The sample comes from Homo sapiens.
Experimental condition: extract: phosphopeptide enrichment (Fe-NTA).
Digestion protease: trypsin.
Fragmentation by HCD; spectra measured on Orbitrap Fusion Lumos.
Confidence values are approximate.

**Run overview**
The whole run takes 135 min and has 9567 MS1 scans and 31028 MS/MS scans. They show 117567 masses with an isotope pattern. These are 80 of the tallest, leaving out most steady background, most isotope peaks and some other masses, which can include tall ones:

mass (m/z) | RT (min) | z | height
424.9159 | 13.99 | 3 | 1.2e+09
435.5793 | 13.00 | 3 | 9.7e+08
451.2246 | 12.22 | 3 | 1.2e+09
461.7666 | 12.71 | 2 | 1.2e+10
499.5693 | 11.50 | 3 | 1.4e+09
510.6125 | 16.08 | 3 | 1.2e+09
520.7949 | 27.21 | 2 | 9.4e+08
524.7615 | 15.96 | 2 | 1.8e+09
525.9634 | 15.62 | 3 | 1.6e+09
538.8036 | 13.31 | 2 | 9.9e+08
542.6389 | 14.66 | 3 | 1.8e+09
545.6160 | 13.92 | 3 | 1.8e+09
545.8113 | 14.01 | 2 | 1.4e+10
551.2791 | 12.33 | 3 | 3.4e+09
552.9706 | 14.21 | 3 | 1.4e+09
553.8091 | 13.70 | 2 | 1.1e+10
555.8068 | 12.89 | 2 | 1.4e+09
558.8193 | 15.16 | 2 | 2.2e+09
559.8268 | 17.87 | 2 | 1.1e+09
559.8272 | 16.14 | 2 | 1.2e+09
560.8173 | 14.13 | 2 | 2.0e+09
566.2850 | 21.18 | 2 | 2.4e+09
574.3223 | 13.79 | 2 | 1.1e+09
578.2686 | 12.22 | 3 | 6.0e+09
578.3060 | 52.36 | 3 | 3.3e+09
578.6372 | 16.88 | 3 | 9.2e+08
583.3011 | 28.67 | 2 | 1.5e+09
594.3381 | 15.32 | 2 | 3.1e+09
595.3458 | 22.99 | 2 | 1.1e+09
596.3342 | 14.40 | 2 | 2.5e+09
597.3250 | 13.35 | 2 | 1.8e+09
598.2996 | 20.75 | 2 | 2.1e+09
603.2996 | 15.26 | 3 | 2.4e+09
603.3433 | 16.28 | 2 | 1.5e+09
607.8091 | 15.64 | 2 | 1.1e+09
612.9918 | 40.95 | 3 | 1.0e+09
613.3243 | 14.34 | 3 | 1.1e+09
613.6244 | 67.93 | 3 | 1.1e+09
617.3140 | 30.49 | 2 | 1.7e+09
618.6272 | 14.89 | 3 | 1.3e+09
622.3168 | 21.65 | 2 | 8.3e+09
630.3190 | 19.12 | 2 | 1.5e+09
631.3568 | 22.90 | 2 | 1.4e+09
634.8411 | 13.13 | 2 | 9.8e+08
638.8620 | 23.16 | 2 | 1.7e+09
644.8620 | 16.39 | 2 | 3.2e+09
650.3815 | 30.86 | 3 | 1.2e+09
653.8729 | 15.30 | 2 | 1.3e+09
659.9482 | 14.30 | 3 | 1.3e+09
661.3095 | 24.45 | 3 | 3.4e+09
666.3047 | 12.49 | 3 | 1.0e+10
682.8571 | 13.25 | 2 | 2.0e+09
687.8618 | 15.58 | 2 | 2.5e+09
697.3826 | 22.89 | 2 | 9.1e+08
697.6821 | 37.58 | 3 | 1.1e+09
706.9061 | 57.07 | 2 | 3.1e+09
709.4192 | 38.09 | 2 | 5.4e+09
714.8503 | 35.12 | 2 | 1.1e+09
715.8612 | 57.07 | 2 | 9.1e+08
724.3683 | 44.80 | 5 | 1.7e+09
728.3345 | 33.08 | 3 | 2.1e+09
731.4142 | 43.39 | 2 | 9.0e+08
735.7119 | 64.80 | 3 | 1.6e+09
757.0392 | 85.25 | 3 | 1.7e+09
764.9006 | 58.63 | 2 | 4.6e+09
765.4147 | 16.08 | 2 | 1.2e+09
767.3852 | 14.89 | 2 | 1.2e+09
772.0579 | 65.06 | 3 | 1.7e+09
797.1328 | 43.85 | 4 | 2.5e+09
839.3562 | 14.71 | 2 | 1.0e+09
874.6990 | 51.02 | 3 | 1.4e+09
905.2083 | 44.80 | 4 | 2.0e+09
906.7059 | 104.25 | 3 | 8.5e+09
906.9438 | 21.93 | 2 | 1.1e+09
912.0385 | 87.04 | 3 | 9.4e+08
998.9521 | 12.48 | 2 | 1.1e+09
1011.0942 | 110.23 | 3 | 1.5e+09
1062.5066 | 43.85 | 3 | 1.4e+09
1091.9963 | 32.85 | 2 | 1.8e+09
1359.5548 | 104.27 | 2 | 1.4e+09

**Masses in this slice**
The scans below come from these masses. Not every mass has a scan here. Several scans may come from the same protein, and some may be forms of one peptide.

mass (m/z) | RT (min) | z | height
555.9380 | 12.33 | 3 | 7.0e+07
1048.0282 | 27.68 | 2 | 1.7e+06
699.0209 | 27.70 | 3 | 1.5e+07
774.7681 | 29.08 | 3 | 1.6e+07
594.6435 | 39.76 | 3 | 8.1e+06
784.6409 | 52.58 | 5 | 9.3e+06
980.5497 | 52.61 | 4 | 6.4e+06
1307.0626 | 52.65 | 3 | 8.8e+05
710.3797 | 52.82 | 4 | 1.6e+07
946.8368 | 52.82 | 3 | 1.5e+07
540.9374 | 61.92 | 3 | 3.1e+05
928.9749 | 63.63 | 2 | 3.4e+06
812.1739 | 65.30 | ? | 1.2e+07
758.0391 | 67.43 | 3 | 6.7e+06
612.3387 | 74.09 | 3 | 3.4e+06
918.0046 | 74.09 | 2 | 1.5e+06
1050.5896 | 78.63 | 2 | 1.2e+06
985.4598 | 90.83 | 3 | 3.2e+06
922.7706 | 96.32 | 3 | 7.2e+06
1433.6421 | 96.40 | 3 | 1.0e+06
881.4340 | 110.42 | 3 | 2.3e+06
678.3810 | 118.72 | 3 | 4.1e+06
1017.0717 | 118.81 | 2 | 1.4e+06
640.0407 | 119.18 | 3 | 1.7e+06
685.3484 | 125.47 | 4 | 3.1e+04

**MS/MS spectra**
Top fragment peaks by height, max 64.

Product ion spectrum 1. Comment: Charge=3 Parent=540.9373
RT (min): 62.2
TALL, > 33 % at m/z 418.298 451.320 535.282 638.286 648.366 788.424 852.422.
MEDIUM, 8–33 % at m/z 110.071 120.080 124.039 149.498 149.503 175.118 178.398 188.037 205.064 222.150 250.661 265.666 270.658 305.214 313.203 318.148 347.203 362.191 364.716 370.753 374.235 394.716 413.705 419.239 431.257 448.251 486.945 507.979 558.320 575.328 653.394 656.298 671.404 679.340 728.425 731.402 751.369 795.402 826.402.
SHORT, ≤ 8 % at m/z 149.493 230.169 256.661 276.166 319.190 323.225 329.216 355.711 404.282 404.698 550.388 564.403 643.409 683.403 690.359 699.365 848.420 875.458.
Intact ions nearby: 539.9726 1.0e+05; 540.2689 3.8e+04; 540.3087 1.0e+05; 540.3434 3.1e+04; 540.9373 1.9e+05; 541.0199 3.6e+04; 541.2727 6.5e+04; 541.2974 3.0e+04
Proposed peptide: (tmtpro)-S(ph)PSLGM(ox)LSTATR 0.99
Protein: Genetic suppressor element 1 (GSE1, Q14687)
Labelled peaks:
- y5, 535.282
- y6, 648.366
- b3-H2O, 638.286
- y8-CH4SO, 788.424
- y8, 852.422
- y4, 448.251
- internal-GM(ox), 205.064
- b5-H3PO4, 728.425
- y1, 175.118
- b3-H3PO4, 558.320
- b5, 826.402
- y7-CH4SO, 731.402
- b4-H2O, 751.369
- tag ion, 305.214
- internal-LGM(ox), 318.148
- b4-H3PO4, 671.404
- y3, 347.203
- b3, 656.298
- y7, 795.402
- b6-H3PO4, 875.458
- y2, 276.166

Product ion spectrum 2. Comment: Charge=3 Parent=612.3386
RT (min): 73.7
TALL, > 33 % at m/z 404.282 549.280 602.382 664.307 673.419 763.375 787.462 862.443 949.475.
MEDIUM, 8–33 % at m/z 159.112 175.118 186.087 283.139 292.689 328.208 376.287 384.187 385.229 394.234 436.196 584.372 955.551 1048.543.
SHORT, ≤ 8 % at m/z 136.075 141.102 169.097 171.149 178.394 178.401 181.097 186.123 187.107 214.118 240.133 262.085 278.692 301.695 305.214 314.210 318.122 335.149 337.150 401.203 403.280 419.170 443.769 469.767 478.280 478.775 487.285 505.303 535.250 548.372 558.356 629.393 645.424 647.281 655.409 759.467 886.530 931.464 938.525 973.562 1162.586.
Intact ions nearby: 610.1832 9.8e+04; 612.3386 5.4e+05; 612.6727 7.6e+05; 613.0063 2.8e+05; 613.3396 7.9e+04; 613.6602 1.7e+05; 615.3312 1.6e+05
Proposed peptide: (tmtpro)-VPTANVSVVDLTC(cam)R 0.99
Protein: Glyceraldehyde-3-phosphate dehydrogenase (GAPDH, P04406)
Labelled peaks:
- b1, 404.282
- y8, 949.475
- y6, 763.375
- b5, 787.462
- y5, 664.307
- b4, 673.419
- y4, 549.280
- b3, 602.382
- y7, 862.443
- b3-H2O, 584.372
- b7-H2O, 955.551
- y3, 436.196
- internal-PTAN, 384.187
- internal-AN, 186.087
- internal-VS-CO, 159.112
- a1, 376.287
- y1, 175.118
- y9, 1048.543
- internal-VS, 187.107
- y2-NH3, 318.122
- y2, 335.149
- y3-NH3, 419.170
- a4, 645.424
- b6, 886.530
- internal-NV-CO, 186.123
- a5, 759.467
- internal-VS-H2O, 169.097
- b7, 973.562
- b4-H2O, 655.409
- y10, 1162.586
- tag ion, 305.214
- internal-NV, 214.118
- internal-TC(cam), 262.085
- y8-H2O, 931.464
- internal-SVVD, 401.203
- y5-NH3, 647.281

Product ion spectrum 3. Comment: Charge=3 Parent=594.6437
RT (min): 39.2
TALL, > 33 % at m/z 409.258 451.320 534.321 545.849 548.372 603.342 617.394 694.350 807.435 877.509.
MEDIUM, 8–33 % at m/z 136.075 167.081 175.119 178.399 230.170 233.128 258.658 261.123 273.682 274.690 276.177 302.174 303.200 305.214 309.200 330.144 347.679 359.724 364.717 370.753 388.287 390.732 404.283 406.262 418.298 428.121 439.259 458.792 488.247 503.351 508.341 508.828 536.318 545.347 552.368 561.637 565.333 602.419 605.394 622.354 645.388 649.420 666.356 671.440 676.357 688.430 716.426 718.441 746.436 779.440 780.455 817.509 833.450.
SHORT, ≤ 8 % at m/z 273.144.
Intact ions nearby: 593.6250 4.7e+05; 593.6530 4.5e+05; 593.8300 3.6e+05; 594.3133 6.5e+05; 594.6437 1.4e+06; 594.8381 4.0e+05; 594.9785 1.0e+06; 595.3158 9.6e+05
Proposed peptide: (tmtpro)-TQC(cam)IPYS(ph)PK(tmtpro) 0.99
Protein: TATA box-binding protein-associated factor RNA polymerase I subunit D (TAF1D, Q9H5J8)
Labelled peaks:
- b3, 694.350
- y1, 451.320
- y2, 548.372
- b4, 807.435
- y3-H3PO4, 617.394
- y5-H3PO4, 877.509
- b2, 534.321
- y5++, 488.247
- a4, 779.440
- y3-H3PO4++, 309.200
- y2++, 274.690
- a3, 666.356
- internal-PY-CO, 233.128
- internal-PYS(ph), 428.121
- y4-H3PO4, 780.455
- tag ion, 305.214
- y5-H3PO4++, 439.259
- b1, 406.262
- y4-H3PO4++, 390.732
- internal-PY, 261.123
- imm(Y), 136.075

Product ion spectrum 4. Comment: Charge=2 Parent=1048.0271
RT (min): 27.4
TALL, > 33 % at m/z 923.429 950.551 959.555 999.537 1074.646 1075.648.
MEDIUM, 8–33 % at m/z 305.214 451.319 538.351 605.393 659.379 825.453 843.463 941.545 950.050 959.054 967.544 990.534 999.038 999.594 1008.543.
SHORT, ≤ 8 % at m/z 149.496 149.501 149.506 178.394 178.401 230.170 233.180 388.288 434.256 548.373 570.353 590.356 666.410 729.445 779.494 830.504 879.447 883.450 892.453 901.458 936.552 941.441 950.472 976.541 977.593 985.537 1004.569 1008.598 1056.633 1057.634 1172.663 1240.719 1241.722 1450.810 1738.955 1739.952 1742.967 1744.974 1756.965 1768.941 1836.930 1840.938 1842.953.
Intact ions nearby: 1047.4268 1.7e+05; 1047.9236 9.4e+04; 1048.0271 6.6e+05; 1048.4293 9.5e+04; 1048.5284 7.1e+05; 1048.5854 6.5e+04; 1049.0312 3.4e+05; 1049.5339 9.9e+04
Proposed peptide: (tmtpro)-ERS(ph)PS(ph)PPTIQSK(tmtpro) 0.95
Protein: Genetic suppressor element 1 (GSE1, Q14687)
Labelled peaks:
- y7 M+1, 1075.648
- y7, 1074.646
- b5-H3PO4, 923.429
- b3-H3PO4, 659.379
- p-H3PO4++, 999.038
- y1, 451.319
- y2, 538.351
- tag ion, 305.214
- y9-H3PO4 M+1, 1241.722
- y3, 666.410
- b1, 434.256
- y7-H2O M+1, 1057.634
- y9-H3PO4, 1240.719
- b2, 590.356
- y7-H2O, 1056.633
- y6, 977.593
- y4, 779.494

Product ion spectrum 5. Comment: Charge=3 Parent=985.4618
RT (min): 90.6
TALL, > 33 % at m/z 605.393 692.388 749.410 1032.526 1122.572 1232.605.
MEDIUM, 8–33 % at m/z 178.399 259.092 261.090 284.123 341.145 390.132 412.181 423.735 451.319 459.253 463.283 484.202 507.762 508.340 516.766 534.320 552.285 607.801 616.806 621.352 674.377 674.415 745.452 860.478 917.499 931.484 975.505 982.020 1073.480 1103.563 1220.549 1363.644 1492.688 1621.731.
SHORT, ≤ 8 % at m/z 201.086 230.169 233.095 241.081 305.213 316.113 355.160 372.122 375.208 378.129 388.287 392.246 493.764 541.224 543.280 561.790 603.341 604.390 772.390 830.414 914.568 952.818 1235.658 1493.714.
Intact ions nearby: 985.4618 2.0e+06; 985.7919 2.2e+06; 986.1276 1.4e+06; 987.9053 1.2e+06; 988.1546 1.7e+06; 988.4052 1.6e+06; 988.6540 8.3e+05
Proposed peptide: unidentified

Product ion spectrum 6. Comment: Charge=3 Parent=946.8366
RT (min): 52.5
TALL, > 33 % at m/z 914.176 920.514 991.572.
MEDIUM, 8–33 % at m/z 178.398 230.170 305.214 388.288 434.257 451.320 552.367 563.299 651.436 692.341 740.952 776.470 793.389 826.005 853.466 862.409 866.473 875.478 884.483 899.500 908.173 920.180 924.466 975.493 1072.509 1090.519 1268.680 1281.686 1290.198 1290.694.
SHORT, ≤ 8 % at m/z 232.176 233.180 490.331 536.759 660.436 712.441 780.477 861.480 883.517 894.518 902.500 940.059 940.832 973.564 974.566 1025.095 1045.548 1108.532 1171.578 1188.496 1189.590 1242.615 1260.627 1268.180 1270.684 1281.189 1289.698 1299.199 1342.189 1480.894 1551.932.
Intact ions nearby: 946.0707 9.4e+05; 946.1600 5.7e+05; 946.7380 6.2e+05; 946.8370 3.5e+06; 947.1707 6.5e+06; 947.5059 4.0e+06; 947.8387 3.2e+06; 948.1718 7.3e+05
Proposed peptide: (tmtpro)-EEETS(ph)IDVAGK(tmtpro)PNEVTK(tmtpro) 0.99
Protein: Monocarboxylate transporter 1 (SLC16A1, P53985)
Labelled peaks:
- y6, 991.572
- p-H3PO4+++, 914.176
- b11-H3PO4++, 875.478
- y2, 552.367
- y1, 451.320
- b11++, 924.466
- y10++, 826.005
- y8++, 740.952
- y9++, 776.470
- b7-H3PO4, 1090.519
- b5-H3PO4, 862.409
- b3, 692.341
- b1, 434.257
- tag ion, 305.214
- y3, 651.436
- b2, 563.299
- b6-H3PO4, 975.493
- b4, 793.389
- y7++, 712.441
- b7, 1188.496
- y4, 780.477
- b9-H3PO4, 1260.627
- b8-H3PO4, 1189.590
- y11++, 883.517
- y8, 1480.894
- p-H2O+++, 940.832
- b14-H3PO4++, 1045.548
- y12++, 940.059
- y9, 1551.932
- y5, 894.518
- y6-H2O, 973.564
- y14-H3PO4++, 1025.095
- internal-VAGK(tmtpro), 660.436
- internal-GK(tmtpro), 490.331

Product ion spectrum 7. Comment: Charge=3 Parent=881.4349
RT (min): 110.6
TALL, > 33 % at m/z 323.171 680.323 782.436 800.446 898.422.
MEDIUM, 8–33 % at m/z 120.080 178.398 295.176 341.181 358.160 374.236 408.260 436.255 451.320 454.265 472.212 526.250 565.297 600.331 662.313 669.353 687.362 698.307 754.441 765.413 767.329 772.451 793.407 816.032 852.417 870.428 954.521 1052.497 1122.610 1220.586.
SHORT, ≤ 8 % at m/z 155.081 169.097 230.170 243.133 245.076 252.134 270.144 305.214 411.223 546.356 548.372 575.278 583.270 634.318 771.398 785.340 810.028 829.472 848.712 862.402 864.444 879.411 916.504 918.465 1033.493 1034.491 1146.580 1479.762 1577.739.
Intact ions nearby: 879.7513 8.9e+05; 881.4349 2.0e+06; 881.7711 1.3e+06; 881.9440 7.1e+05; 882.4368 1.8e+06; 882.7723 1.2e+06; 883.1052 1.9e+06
Proposed peptide: (tmtpro)-QLPADSPGT(ph)PFLDFPVTDSPR as its M+1 isotope 0.70; (tmtpro)-QLPADS(ph)PGTPFLDFPVTDSPR as its M+1 isotope 0.10; other 0.20
Protein: Protein DOP1B (DOP1B, Q9Y3R5), if the peptide is right
Labelled peaks (top candidate):
- imm(F), 120.080
- y7, 771.398
- b6, 916.504
- b2, 546.356
- y9 M+1, 1034.491
- y9, 1033.493
- y5, 575.278
- y8, 918.465
- b5, 829.472
- tag ion, 305.214
- y10, 1146.580

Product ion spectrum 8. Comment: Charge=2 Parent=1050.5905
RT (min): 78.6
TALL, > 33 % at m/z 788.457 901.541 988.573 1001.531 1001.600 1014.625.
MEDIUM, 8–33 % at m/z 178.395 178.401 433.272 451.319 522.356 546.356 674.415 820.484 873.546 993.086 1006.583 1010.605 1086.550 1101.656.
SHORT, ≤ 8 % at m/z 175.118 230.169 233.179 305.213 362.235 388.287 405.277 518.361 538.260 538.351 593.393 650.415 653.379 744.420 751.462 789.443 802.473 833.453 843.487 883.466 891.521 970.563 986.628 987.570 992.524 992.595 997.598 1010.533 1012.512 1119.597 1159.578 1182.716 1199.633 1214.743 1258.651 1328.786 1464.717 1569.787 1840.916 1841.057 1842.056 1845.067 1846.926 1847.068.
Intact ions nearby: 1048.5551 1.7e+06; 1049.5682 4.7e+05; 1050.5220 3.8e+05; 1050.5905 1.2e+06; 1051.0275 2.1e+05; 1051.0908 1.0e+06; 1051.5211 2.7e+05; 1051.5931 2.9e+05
Proposed peptide: (tmtpro)-GALQNIIPAS(ph)TGAAK(tmtpro) 0.98
Protein: Glyceraldehyde-3-phosphate dehydrogenase (GAPDH, P04406)
Labelled peaks:
- y8-H3PO4, 988.573
- b7, 1014.625
- p-H3PO4++, 1001.600
- b6, 901.541
- b5, 788.457
- y1, 451.319
- y9-H3PO4, 1101.656
- b2, 433.272
- b3, 546.356
- b4, 674.415
- y6-H3PO4, 820.484
- y8, 1086.550
- a6, 873.546
- y2, 522.356
- tag ion, 305.213
- b7-NH3, 997.598
- y4, 650.415
- y5, 751.462
- a7, 986.628
- y7-H3PO4, 891.521
- y3, 593.393
- a2, 405.277
- y11-H3PO4, 1328.786
- y10-H3PO4, 1214.743
- b1, 362.235
- a3, 518.361
- b9, 1182.716
- y9, 1199.633

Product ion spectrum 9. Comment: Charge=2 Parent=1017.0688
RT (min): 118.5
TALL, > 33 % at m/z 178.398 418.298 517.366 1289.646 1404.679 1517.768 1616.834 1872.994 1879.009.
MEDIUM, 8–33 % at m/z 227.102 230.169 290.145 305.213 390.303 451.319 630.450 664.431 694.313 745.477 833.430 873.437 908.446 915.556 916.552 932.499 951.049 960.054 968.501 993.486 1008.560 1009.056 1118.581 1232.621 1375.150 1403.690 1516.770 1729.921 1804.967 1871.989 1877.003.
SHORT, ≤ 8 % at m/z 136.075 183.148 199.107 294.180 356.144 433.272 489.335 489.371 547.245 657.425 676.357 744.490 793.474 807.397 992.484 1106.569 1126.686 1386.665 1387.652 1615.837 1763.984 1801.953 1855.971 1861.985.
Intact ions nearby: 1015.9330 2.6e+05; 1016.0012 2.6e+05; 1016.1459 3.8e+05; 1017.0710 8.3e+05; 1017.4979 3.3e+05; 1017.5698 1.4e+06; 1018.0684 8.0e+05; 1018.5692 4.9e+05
Proposed peptide: (tmtpro)-LVINGNPITIFQERD 0.99
Protein: Glyceraldehyde-3-phosphate dehydrogenase (GAPDH, P04406)
Labelled peaks:
- y11, 1289.646
- b1, 418.298
- b2, 517.366
- y9, 1118.581
- b3, 630.450
- a1, 390.303
- p-NH3++ M+1, 1009.056
- tag ion, 305.213
- b6, 915.556
- y5, 694.313
- y7, 908.446
- y12, 1403.690
- y2, 290.145
- y13, 1516.770
- p-NH3++, 1008.560
- y10, 1232.621
- y14, 1615.837
- b4, 744.490
- a2, 489.371
- y4, 547.245
- y6, 807.397
- y12-NH3, 1386.665

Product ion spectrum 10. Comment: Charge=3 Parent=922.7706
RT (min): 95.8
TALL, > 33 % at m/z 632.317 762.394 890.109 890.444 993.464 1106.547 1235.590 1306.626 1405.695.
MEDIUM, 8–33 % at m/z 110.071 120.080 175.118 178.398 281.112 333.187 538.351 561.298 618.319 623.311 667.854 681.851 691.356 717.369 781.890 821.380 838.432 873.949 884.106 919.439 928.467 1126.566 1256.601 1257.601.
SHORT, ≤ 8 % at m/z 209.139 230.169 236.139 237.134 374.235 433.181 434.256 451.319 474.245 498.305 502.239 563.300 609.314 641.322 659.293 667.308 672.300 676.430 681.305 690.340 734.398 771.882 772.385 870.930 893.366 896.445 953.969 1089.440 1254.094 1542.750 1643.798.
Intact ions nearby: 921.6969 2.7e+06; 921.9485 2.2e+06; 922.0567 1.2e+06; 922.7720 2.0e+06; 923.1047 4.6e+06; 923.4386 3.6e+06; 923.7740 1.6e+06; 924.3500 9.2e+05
Proposed peptide: (tmtpro)-EEGAAPS(ph)PTHVAELATMEVESAR 0.99
Protein: Sorting nexin-15 (SNX15, Q9NRS6)
Labelled peaks:
- y12, 1306.626
- b5, 762.394
- p-H3PO4+++ M+1, 890.444
- y9, 993.464
- y13, 1405.695
- b10-H3PO4++, 632.317
- y11, 1235.590
- p-H3PO4+++, 890.109
- y10, 1106.547
- b4, 691.356
- b13-H3PO4++, 781.890
- b7-H3PO4, 928.467
- b11-H3PO4++, 681.851
- imm(H), 110.071
- b12-H3PO4++, 717.369
- y7, 821.380
- b9-H3PO4, 1126.566
- b14-H3PO4++, 838.432
- y3, 333.187
- b15-H3PO4++, 873.949
- y5, 561.298
- y1, 175.118
- internal-HV, 237.134
- y18-H3PO4++, 953.969
- b10++, 681.305
- y14, 1542.750
- a5, 734.398
- internal-HV-CO, 209.139
- b10-H2O++, 672.300
- y14++ M+1, 772.385
- y6, 690.340
- b1, 434.256
- y14++, 771.882
- b2, 563.300
- y15, 1643.798
- y16++, 870.930

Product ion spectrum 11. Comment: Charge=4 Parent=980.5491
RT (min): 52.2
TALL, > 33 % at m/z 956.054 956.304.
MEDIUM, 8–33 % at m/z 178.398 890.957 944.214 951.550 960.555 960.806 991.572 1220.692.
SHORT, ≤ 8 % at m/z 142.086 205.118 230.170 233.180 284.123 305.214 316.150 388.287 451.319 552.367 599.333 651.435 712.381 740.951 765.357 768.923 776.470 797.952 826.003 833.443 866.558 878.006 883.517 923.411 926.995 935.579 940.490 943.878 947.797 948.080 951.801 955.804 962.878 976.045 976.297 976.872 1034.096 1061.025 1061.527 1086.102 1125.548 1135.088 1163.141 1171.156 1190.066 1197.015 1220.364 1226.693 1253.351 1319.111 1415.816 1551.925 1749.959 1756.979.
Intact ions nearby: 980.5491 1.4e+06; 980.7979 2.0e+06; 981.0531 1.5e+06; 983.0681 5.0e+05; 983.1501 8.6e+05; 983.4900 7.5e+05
Compared with scan 6, the neutral mass is about 1080.68 Da heavier. The peaks in common include scan 6's y2, y3, y6, y8++, y9, y9++, y10++ and y11++.
Proposed peptide: (tmtpro)-K(tmtpro)ES(ph)K(tmtpro)EEETSIDVAGK(tmtpro)PNEVTK(tmtpro) 0.99
Protein: Monocarboxylate transporter 1 (SLC16A1, P53985)
Labelled peaks:
- p-H3PO4++++, 956.054
- p-H3PO4++++ M+1, 956.304
- y6, 991.572
- b15+++, 976.872
- y10++, 826.003
- y1, 451.319
- y2, 552.367
- y8++, 740.951
- b11-H3PO4++, 1086.102
- p-NH3++++, 976.297
- b11++, 1135.088
- p-H2O++++, 976.045
- b13-H3PO4++, 1171.156
- tag ion, 305.214
- y3, 651.435
- b7++, 926.995
- b7-H3PO4++, 878.006
- y9++, 776.470
- b3-H3PO4, 935.579
- y11++, 883.517
- y18+++, 962.878
- internal-SID, 316.150
- b2, 866.558
- b15-H3PO4++, 1415.816
- y16++, 1163.141
- y14++, 1034.096
- b5++, 797.952
- y9, 1551.925

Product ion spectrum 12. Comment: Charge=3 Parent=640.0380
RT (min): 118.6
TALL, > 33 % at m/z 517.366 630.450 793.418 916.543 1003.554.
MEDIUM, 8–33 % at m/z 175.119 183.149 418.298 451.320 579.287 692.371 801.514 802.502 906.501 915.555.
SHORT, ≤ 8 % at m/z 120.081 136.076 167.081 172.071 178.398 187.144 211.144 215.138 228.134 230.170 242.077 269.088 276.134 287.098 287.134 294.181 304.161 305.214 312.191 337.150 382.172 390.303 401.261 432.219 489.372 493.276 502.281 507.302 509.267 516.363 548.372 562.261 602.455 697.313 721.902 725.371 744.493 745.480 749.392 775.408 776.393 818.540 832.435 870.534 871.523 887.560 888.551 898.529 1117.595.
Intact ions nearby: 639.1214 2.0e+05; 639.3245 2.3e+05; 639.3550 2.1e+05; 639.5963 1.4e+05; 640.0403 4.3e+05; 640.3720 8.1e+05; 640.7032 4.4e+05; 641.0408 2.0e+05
Relative to scan 9, this peptide measures about 115.03 Da lighter. The peaks in common include scan 9's b1, b2, b3, b4 and b6. Moved by the same mass: scan 9's y2 to 175.119 (y1 here), y4 to 432.219 (y3 here), y5 to 579.287 (y4 here), y6 to 692.371 (y5 here), y7 to 793.418 (y6 here).
Proposed peptide: (tmtpro)-LVINGNPITIFQER 0.99
Protein: Glyceraldehyde-3-phosphate dehydrogenase (GAPDH, P04406)
Labelled peaks:
- y6, 793.418
- b2, 517.366
- y8, 1003.554
- b3, 630.450
- y4, 579.287
- b1, 418.298
- internal-PI-CO, 183.149
- y5, 692.371
- y7, 906.501
- b6, 915.555
- b5, 801.514
- y1, 175.119
- b6-NH3, 898.529
- y3, 432.219
- internal-PI, 211.144
- internal-PIT-H2O, 294.181
- b4, 744.493
- imm(F), 120.081
- y8++, 502.281
- internal-PIT, 312.191
- y8-H2O++, 493.276
- internal-IT-CO, 187.144
- tag ion, 305.214
- y2, 304.161
- internal-FQ, 276.134
- a6, 887.560
- internal-IN, 228.134
- y4-NH3, 562.261
- a1, 390.303
- a2, 489.372
- internal-IT, 215.138
- internal-NG, 172.071
- y9, 1117.595
- y6-NH3, 776.393
- a3, 602.455
- y2-NH3, 287.134
- y6-H2O, 775.408

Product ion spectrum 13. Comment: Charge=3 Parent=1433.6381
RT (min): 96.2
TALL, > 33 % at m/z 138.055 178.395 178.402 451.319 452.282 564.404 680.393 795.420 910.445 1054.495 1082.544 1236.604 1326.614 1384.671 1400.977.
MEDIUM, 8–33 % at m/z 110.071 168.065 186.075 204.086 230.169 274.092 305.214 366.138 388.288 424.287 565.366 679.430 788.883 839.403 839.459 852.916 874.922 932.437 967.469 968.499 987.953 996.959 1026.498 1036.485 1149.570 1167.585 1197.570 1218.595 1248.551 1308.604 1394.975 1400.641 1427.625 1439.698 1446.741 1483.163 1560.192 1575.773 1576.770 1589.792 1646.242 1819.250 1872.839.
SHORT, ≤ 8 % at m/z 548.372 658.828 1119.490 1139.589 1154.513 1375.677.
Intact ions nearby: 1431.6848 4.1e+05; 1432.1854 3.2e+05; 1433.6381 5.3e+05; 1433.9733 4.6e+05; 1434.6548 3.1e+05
Proposed peptide: (tmtpro)-FLDDDGSIS(ph)PIEESTAEDEDATHLEDNEC(cam)DIK(tmtpro) as its M+1 isotope 0.98
Protein: TATA box-binding protein-associated factor RNA polymerase I subunit D (TAF1D, Q9H5J8)
Labelled peaks:
- b9-H3PO4, 1236.604
- y1, 451.319
- p-H3PO4+++ M+1, 1400.977
- b5, 910.445
- y2, 564.404
- y6, 1082.544
- b7, 1054.495
- b3, 680.393
- b1, 452.282
- y8, 1326.614
- b4, 795.420
- y7, 1197.570
- y10++, 788.883
- y4, 839.459
- b2, 565.366
- b8, 1167.585
- y9, 1439.698
- tag ion, 305.214
- y19++, 1248.551
- b7-H2O, 1036.485
- b6, 967.469
- y14++, 996.959
- b8-H2O, 1149.570
- p-H3PO4+++, 1400.641
- a1, 424.287
- y3, 679.430
- y10, 1576.770
- y5, 968.499
- y14-H2O++, 987.953
- y12++, 874.922
- y11++, 839.403
- y13++, 932.437
- b12-H3PO4, 1575.773
- b11-H3PO4, 1446.741
- p-NH3+++, 1427.625
- imm(H), 110.071
- y8-H2O, 1308.604
- a7, 1026.498
- a8, 1139.589
- y17++, 1154.513

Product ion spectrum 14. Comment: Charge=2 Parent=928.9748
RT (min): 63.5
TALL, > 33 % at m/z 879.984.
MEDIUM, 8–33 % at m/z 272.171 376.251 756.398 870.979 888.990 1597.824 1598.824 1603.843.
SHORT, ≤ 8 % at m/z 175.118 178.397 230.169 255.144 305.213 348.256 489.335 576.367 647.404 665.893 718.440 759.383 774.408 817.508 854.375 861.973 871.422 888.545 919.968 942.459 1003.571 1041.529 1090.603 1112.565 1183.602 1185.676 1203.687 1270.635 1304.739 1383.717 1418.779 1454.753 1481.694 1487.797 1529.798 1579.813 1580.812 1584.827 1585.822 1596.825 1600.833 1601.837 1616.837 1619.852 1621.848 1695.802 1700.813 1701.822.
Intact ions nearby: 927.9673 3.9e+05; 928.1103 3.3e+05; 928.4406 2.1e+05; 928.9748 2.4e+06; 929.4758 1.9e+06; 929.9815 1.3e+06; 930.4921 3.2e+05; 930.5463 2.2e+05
Proposed peptide: (tmtpro)-ALSAAVADSLTNS(ph)PR 0.99
Protein: Genetic suppressor element 1 (GSE1, Q14687)
Labelled peaks:
- p-H3PO4++, 879.984
- y2, 272.171
- y7-H3PO4, 756.398
- b1, 376.251
- b8, 1003.571
- b5, 718.440
- b6, 817.508
- b13-H3PO4, 1487.797
- y13-H3PO4, 1270.635
- y14-H3PO4, 1383.717
- b2, 489.335
- b4, 647.404
- b3, 576.367
- p-H2O++, 919.968
- b7, 888.545
- y1, 175.118
- y11-H3PO4, 1112.565
- y7, 854.375
- y9-H3PO4, 942.459
- y10-H3PO4, 1041.529
- y12-H3PO4, 1183.602
- b9, 1090.603
- a1, 348.256
- tag ion, 305.213
- y2-NH3, 255.144
- b10-H2O, 1185.676
- b11, 1304.739
- b10, 1203.687
- y14, 1481.694
- y8-H3PO4, 871.422
- b12, 1418.779

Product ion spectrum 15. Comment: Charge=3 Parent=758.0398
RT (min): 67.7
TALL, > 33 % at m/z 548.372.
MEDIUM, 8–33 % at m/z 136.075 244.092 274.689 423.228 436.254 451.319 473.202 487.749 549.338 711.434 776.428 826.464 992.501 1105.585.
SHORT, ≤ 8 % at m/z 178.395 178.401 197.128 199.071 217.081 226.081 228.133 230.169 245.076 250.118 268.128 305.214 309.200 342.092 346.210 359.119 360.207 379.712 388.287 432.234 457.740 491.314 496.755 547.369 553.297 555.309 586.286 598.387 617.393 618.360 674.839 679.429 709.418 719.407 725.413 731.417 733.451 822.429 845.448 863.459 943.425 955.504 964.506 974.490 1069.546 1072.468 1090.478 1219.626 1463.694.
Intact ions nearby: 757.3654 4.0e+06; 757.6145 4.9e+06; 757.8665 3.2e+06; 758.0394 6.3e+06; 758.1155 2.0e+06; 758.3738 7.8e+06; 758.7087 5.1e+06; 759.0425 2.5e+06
Proposed peptide: (tmtpro)-MIS(ph)TGSELNEDYPK(tmtpro) 0.85; (tmtpro)-MIST(ph)GSELNEDYPK(tmtpro) 0.10
Protein: Ubiquitin carboxyl-terminal hydrolase 37 (USP37, Q86T82)
Labelled peaks (top candidate):
- y2, 548.372
- y1, 451.319
- b7-H3PO4, 992.501
- y2++, 274.689
- imm(Y), 136.075
- y3, 711.434
- b1, 436.254
- b8-H3PO4, 1105.585
- b5-H3PO4, 776.428
- y4, 826.464
- internal-NE, 244.092
- b2, 549.338
- internal-NED, 359.119
- b6-H3PO4, 863.459
- b4-H3PO4, 719.407
- tag ion, 305.214
- b7, 1090.478
- b11-H3PO4, 1463.694
- internal-SE-H2O, 199.071
- b3-H3PO4, 618.360
- b7-H2O, 1072.468
- b6-H2O, 943.425
- y5, 955.504
- y6, 1069.546
- internal-LN, 228.133
- internal-SE, 217.081
- internal-NE-H2O, 226.081
- b9-H3PO4, 1219.626
- internal-ED, 245.076

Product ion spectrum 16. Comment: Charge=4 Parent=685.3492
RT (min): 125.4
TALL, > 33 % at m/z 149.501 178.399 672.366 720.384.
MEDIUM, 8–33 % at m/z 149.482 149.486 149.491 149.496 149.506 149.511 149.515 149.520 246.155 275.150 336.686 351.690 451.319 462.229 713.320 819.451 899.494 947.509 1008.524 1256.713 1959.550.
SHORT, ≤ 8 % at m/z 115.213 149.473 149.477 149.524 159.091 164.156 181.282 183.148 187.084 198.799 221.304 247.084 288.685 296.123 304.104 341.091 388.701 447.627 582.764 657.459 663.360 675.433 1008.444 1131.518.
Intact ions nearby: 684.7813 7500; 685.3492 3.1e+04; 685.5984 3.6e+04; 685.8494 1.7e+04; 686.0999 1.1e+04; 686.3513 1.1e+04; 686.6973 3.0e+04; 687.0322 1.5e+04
Proposed peptide: (tmtpro)-AEGTGVQLLT(ph)PDSWNIPLTDAR 0.70; (tmtpro)-AEGTGVQLLTPDS(ph)WNIPLTDAR 0.20
Protein: Sine oculis-binding protein homolog (SOBP, A7XYQ1)
Labelled peaks (top candidate):
- y6, 672.366
- b5, 720.384
- y2, 246.155
- b6, 819.451
- b7, 947.509
- y6++, 336.686
- y8, 899.494
- b10-H3PO4, 1256.713
- internal-PDSWNI, 713.320
- y4, 462.229
- b4, 663.360
- imm(W), 159.091

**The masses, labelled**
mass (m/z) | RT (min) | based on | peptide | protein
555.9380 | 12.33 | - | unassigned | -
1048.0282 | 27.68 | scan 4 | (tmtpro)-ERS(ph)PS(ph)PPTIQSK(tmtpro) | GSE1
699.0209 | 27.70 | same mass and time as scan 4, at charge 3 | (tmtpro)-ERS(ph)PS(ph)PPTIQSK(tmtpro) | GSE1
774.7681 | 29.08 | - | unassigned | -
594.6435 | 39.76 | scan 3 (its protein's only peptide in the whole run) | (tmtpro)-TQC(cam)IPYS(ph)PK(tmtpro) | TAF1D (rests on one peptide)
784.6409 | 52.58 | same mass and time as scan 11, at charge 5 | (tmtpro)-K(tmtpro)ES(ph)K(tmtpro)EEETSIDVAGK(tmtpro)PNEVTK(tmtpro) | SLC16A1
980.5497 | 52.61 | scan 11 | (tmtpro)-K(tmtpro)ES(ph)K(tmtpro)EEETSIDVAGK(tmtpro)PNEVTK(tmtpro) | SLC16A1
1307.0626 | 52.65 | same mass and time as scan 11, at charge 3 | (tmtpro)-K(tmtpro)ES(ph)K(tmtpro)EEETSIDVAGK(tmtpro)PNEVTK(tmtpro) | SLC16A1
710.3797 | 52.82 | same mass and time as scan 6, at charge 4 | (tmtpro)-EEETS(ph)IDVAGK(tmtpro)PNEVTK(tmtpro) | SLC16A1
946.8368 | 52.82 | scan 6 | (tmtpro)-EEETS(ph)IDVAGK(tmtpro)PNEVTK(tmtpro) | SLC16A1
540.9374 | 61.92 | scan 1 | (tmtpro)-S(ph)PSLGM(ox)LSTATR | GSE1
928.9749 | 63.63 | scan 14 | (tmtpro)-ALSAAVADSLTNS(ph)PR | GSE1
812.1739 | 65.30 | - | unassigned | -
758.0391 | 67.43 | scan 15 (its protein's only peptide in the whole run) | (tmtpro)-MIS(ph)TGSELNEDYPK(tmtpro) (site uncertain) | USP37 (rests on one peptide)
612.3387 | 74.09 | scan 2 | (tmtpro)-VPTANVSVVDLTC(cam)R | GAPDH
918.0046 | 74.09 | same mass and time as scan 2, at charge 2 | (tmtpro)-VPTANVSVVDLTC(cam)R | GAPDH
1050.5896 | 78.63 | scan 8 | (tmtpro)-GALQNIIPAS(ph)TGAAK(tmtpro) | GAPDH
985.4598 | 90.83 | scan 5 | unassigned | -
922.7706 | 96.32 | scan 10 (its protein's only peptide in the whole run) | (tmtpro)-EEGAAPS(ph)PTHVAELATMEVESAR | SNX15 (rests on one peptide)
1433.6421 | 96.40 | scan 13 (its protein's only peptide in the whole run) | (tmtpro)-FLDDDGSIS(ph)PIEESTAEDEDATHLEDNEC(cam)DIK(tmtpro) as its M+1 isotope | TAF1D (rests on one peptide)
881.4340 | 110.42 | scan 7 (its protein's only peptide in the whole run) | (tmtpro)-QLPADSPGT(ph)PFLDFPVTDSPR as its M+1 isotope (uncertain) | DOP1B, if the peptide is right (rests on one peptide)
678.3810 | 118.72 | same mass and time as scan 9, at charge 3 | (tmtpro)-LVINGNPITIFQERD | GAPDH
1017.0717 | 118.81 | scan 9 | (tmtpro)-LVINGNPITIFQERD | GAPDH
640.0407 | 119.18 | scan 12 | (tmtpro)-LVINGNPITIFQER | GAPDH
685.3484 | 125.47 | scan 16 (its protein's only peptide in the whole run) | (tmtpro)-AEGTGVQLLT(ph)PDSWNIPLTDAR (site uncertain) | SOBP (rests on one peptide)

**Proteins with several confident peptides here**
- Scans 1, 4 and 14: 3 peptides of Genetic suppressor element 1 (GSE1, Q14687). These scans cover residues 10-21, 824-835 and 897-911 of its 1217 residues.
- Scans 2, 8, 9 and 12: 4 peptides of Glyceraldehyde-3-phosphate dehydrogenase (GAPDH, P04406). These scans cover residues 67-81, 201-215 and 235-248 of its 335 residues.
- Scans 3 and 13: 2 peptides of TATA box-binding protein-associated factor RNA polymerase I subunit D (TAF1D, Q9H5J8). These scans cover residues 34-42 and 198-229 of its 278 residues.
- Scans 6 and 11: 2 peptides of Monocarboxylate transporter 1 (SLC16A1, P53985). These scans cover residues 459-479 of its 500 residues.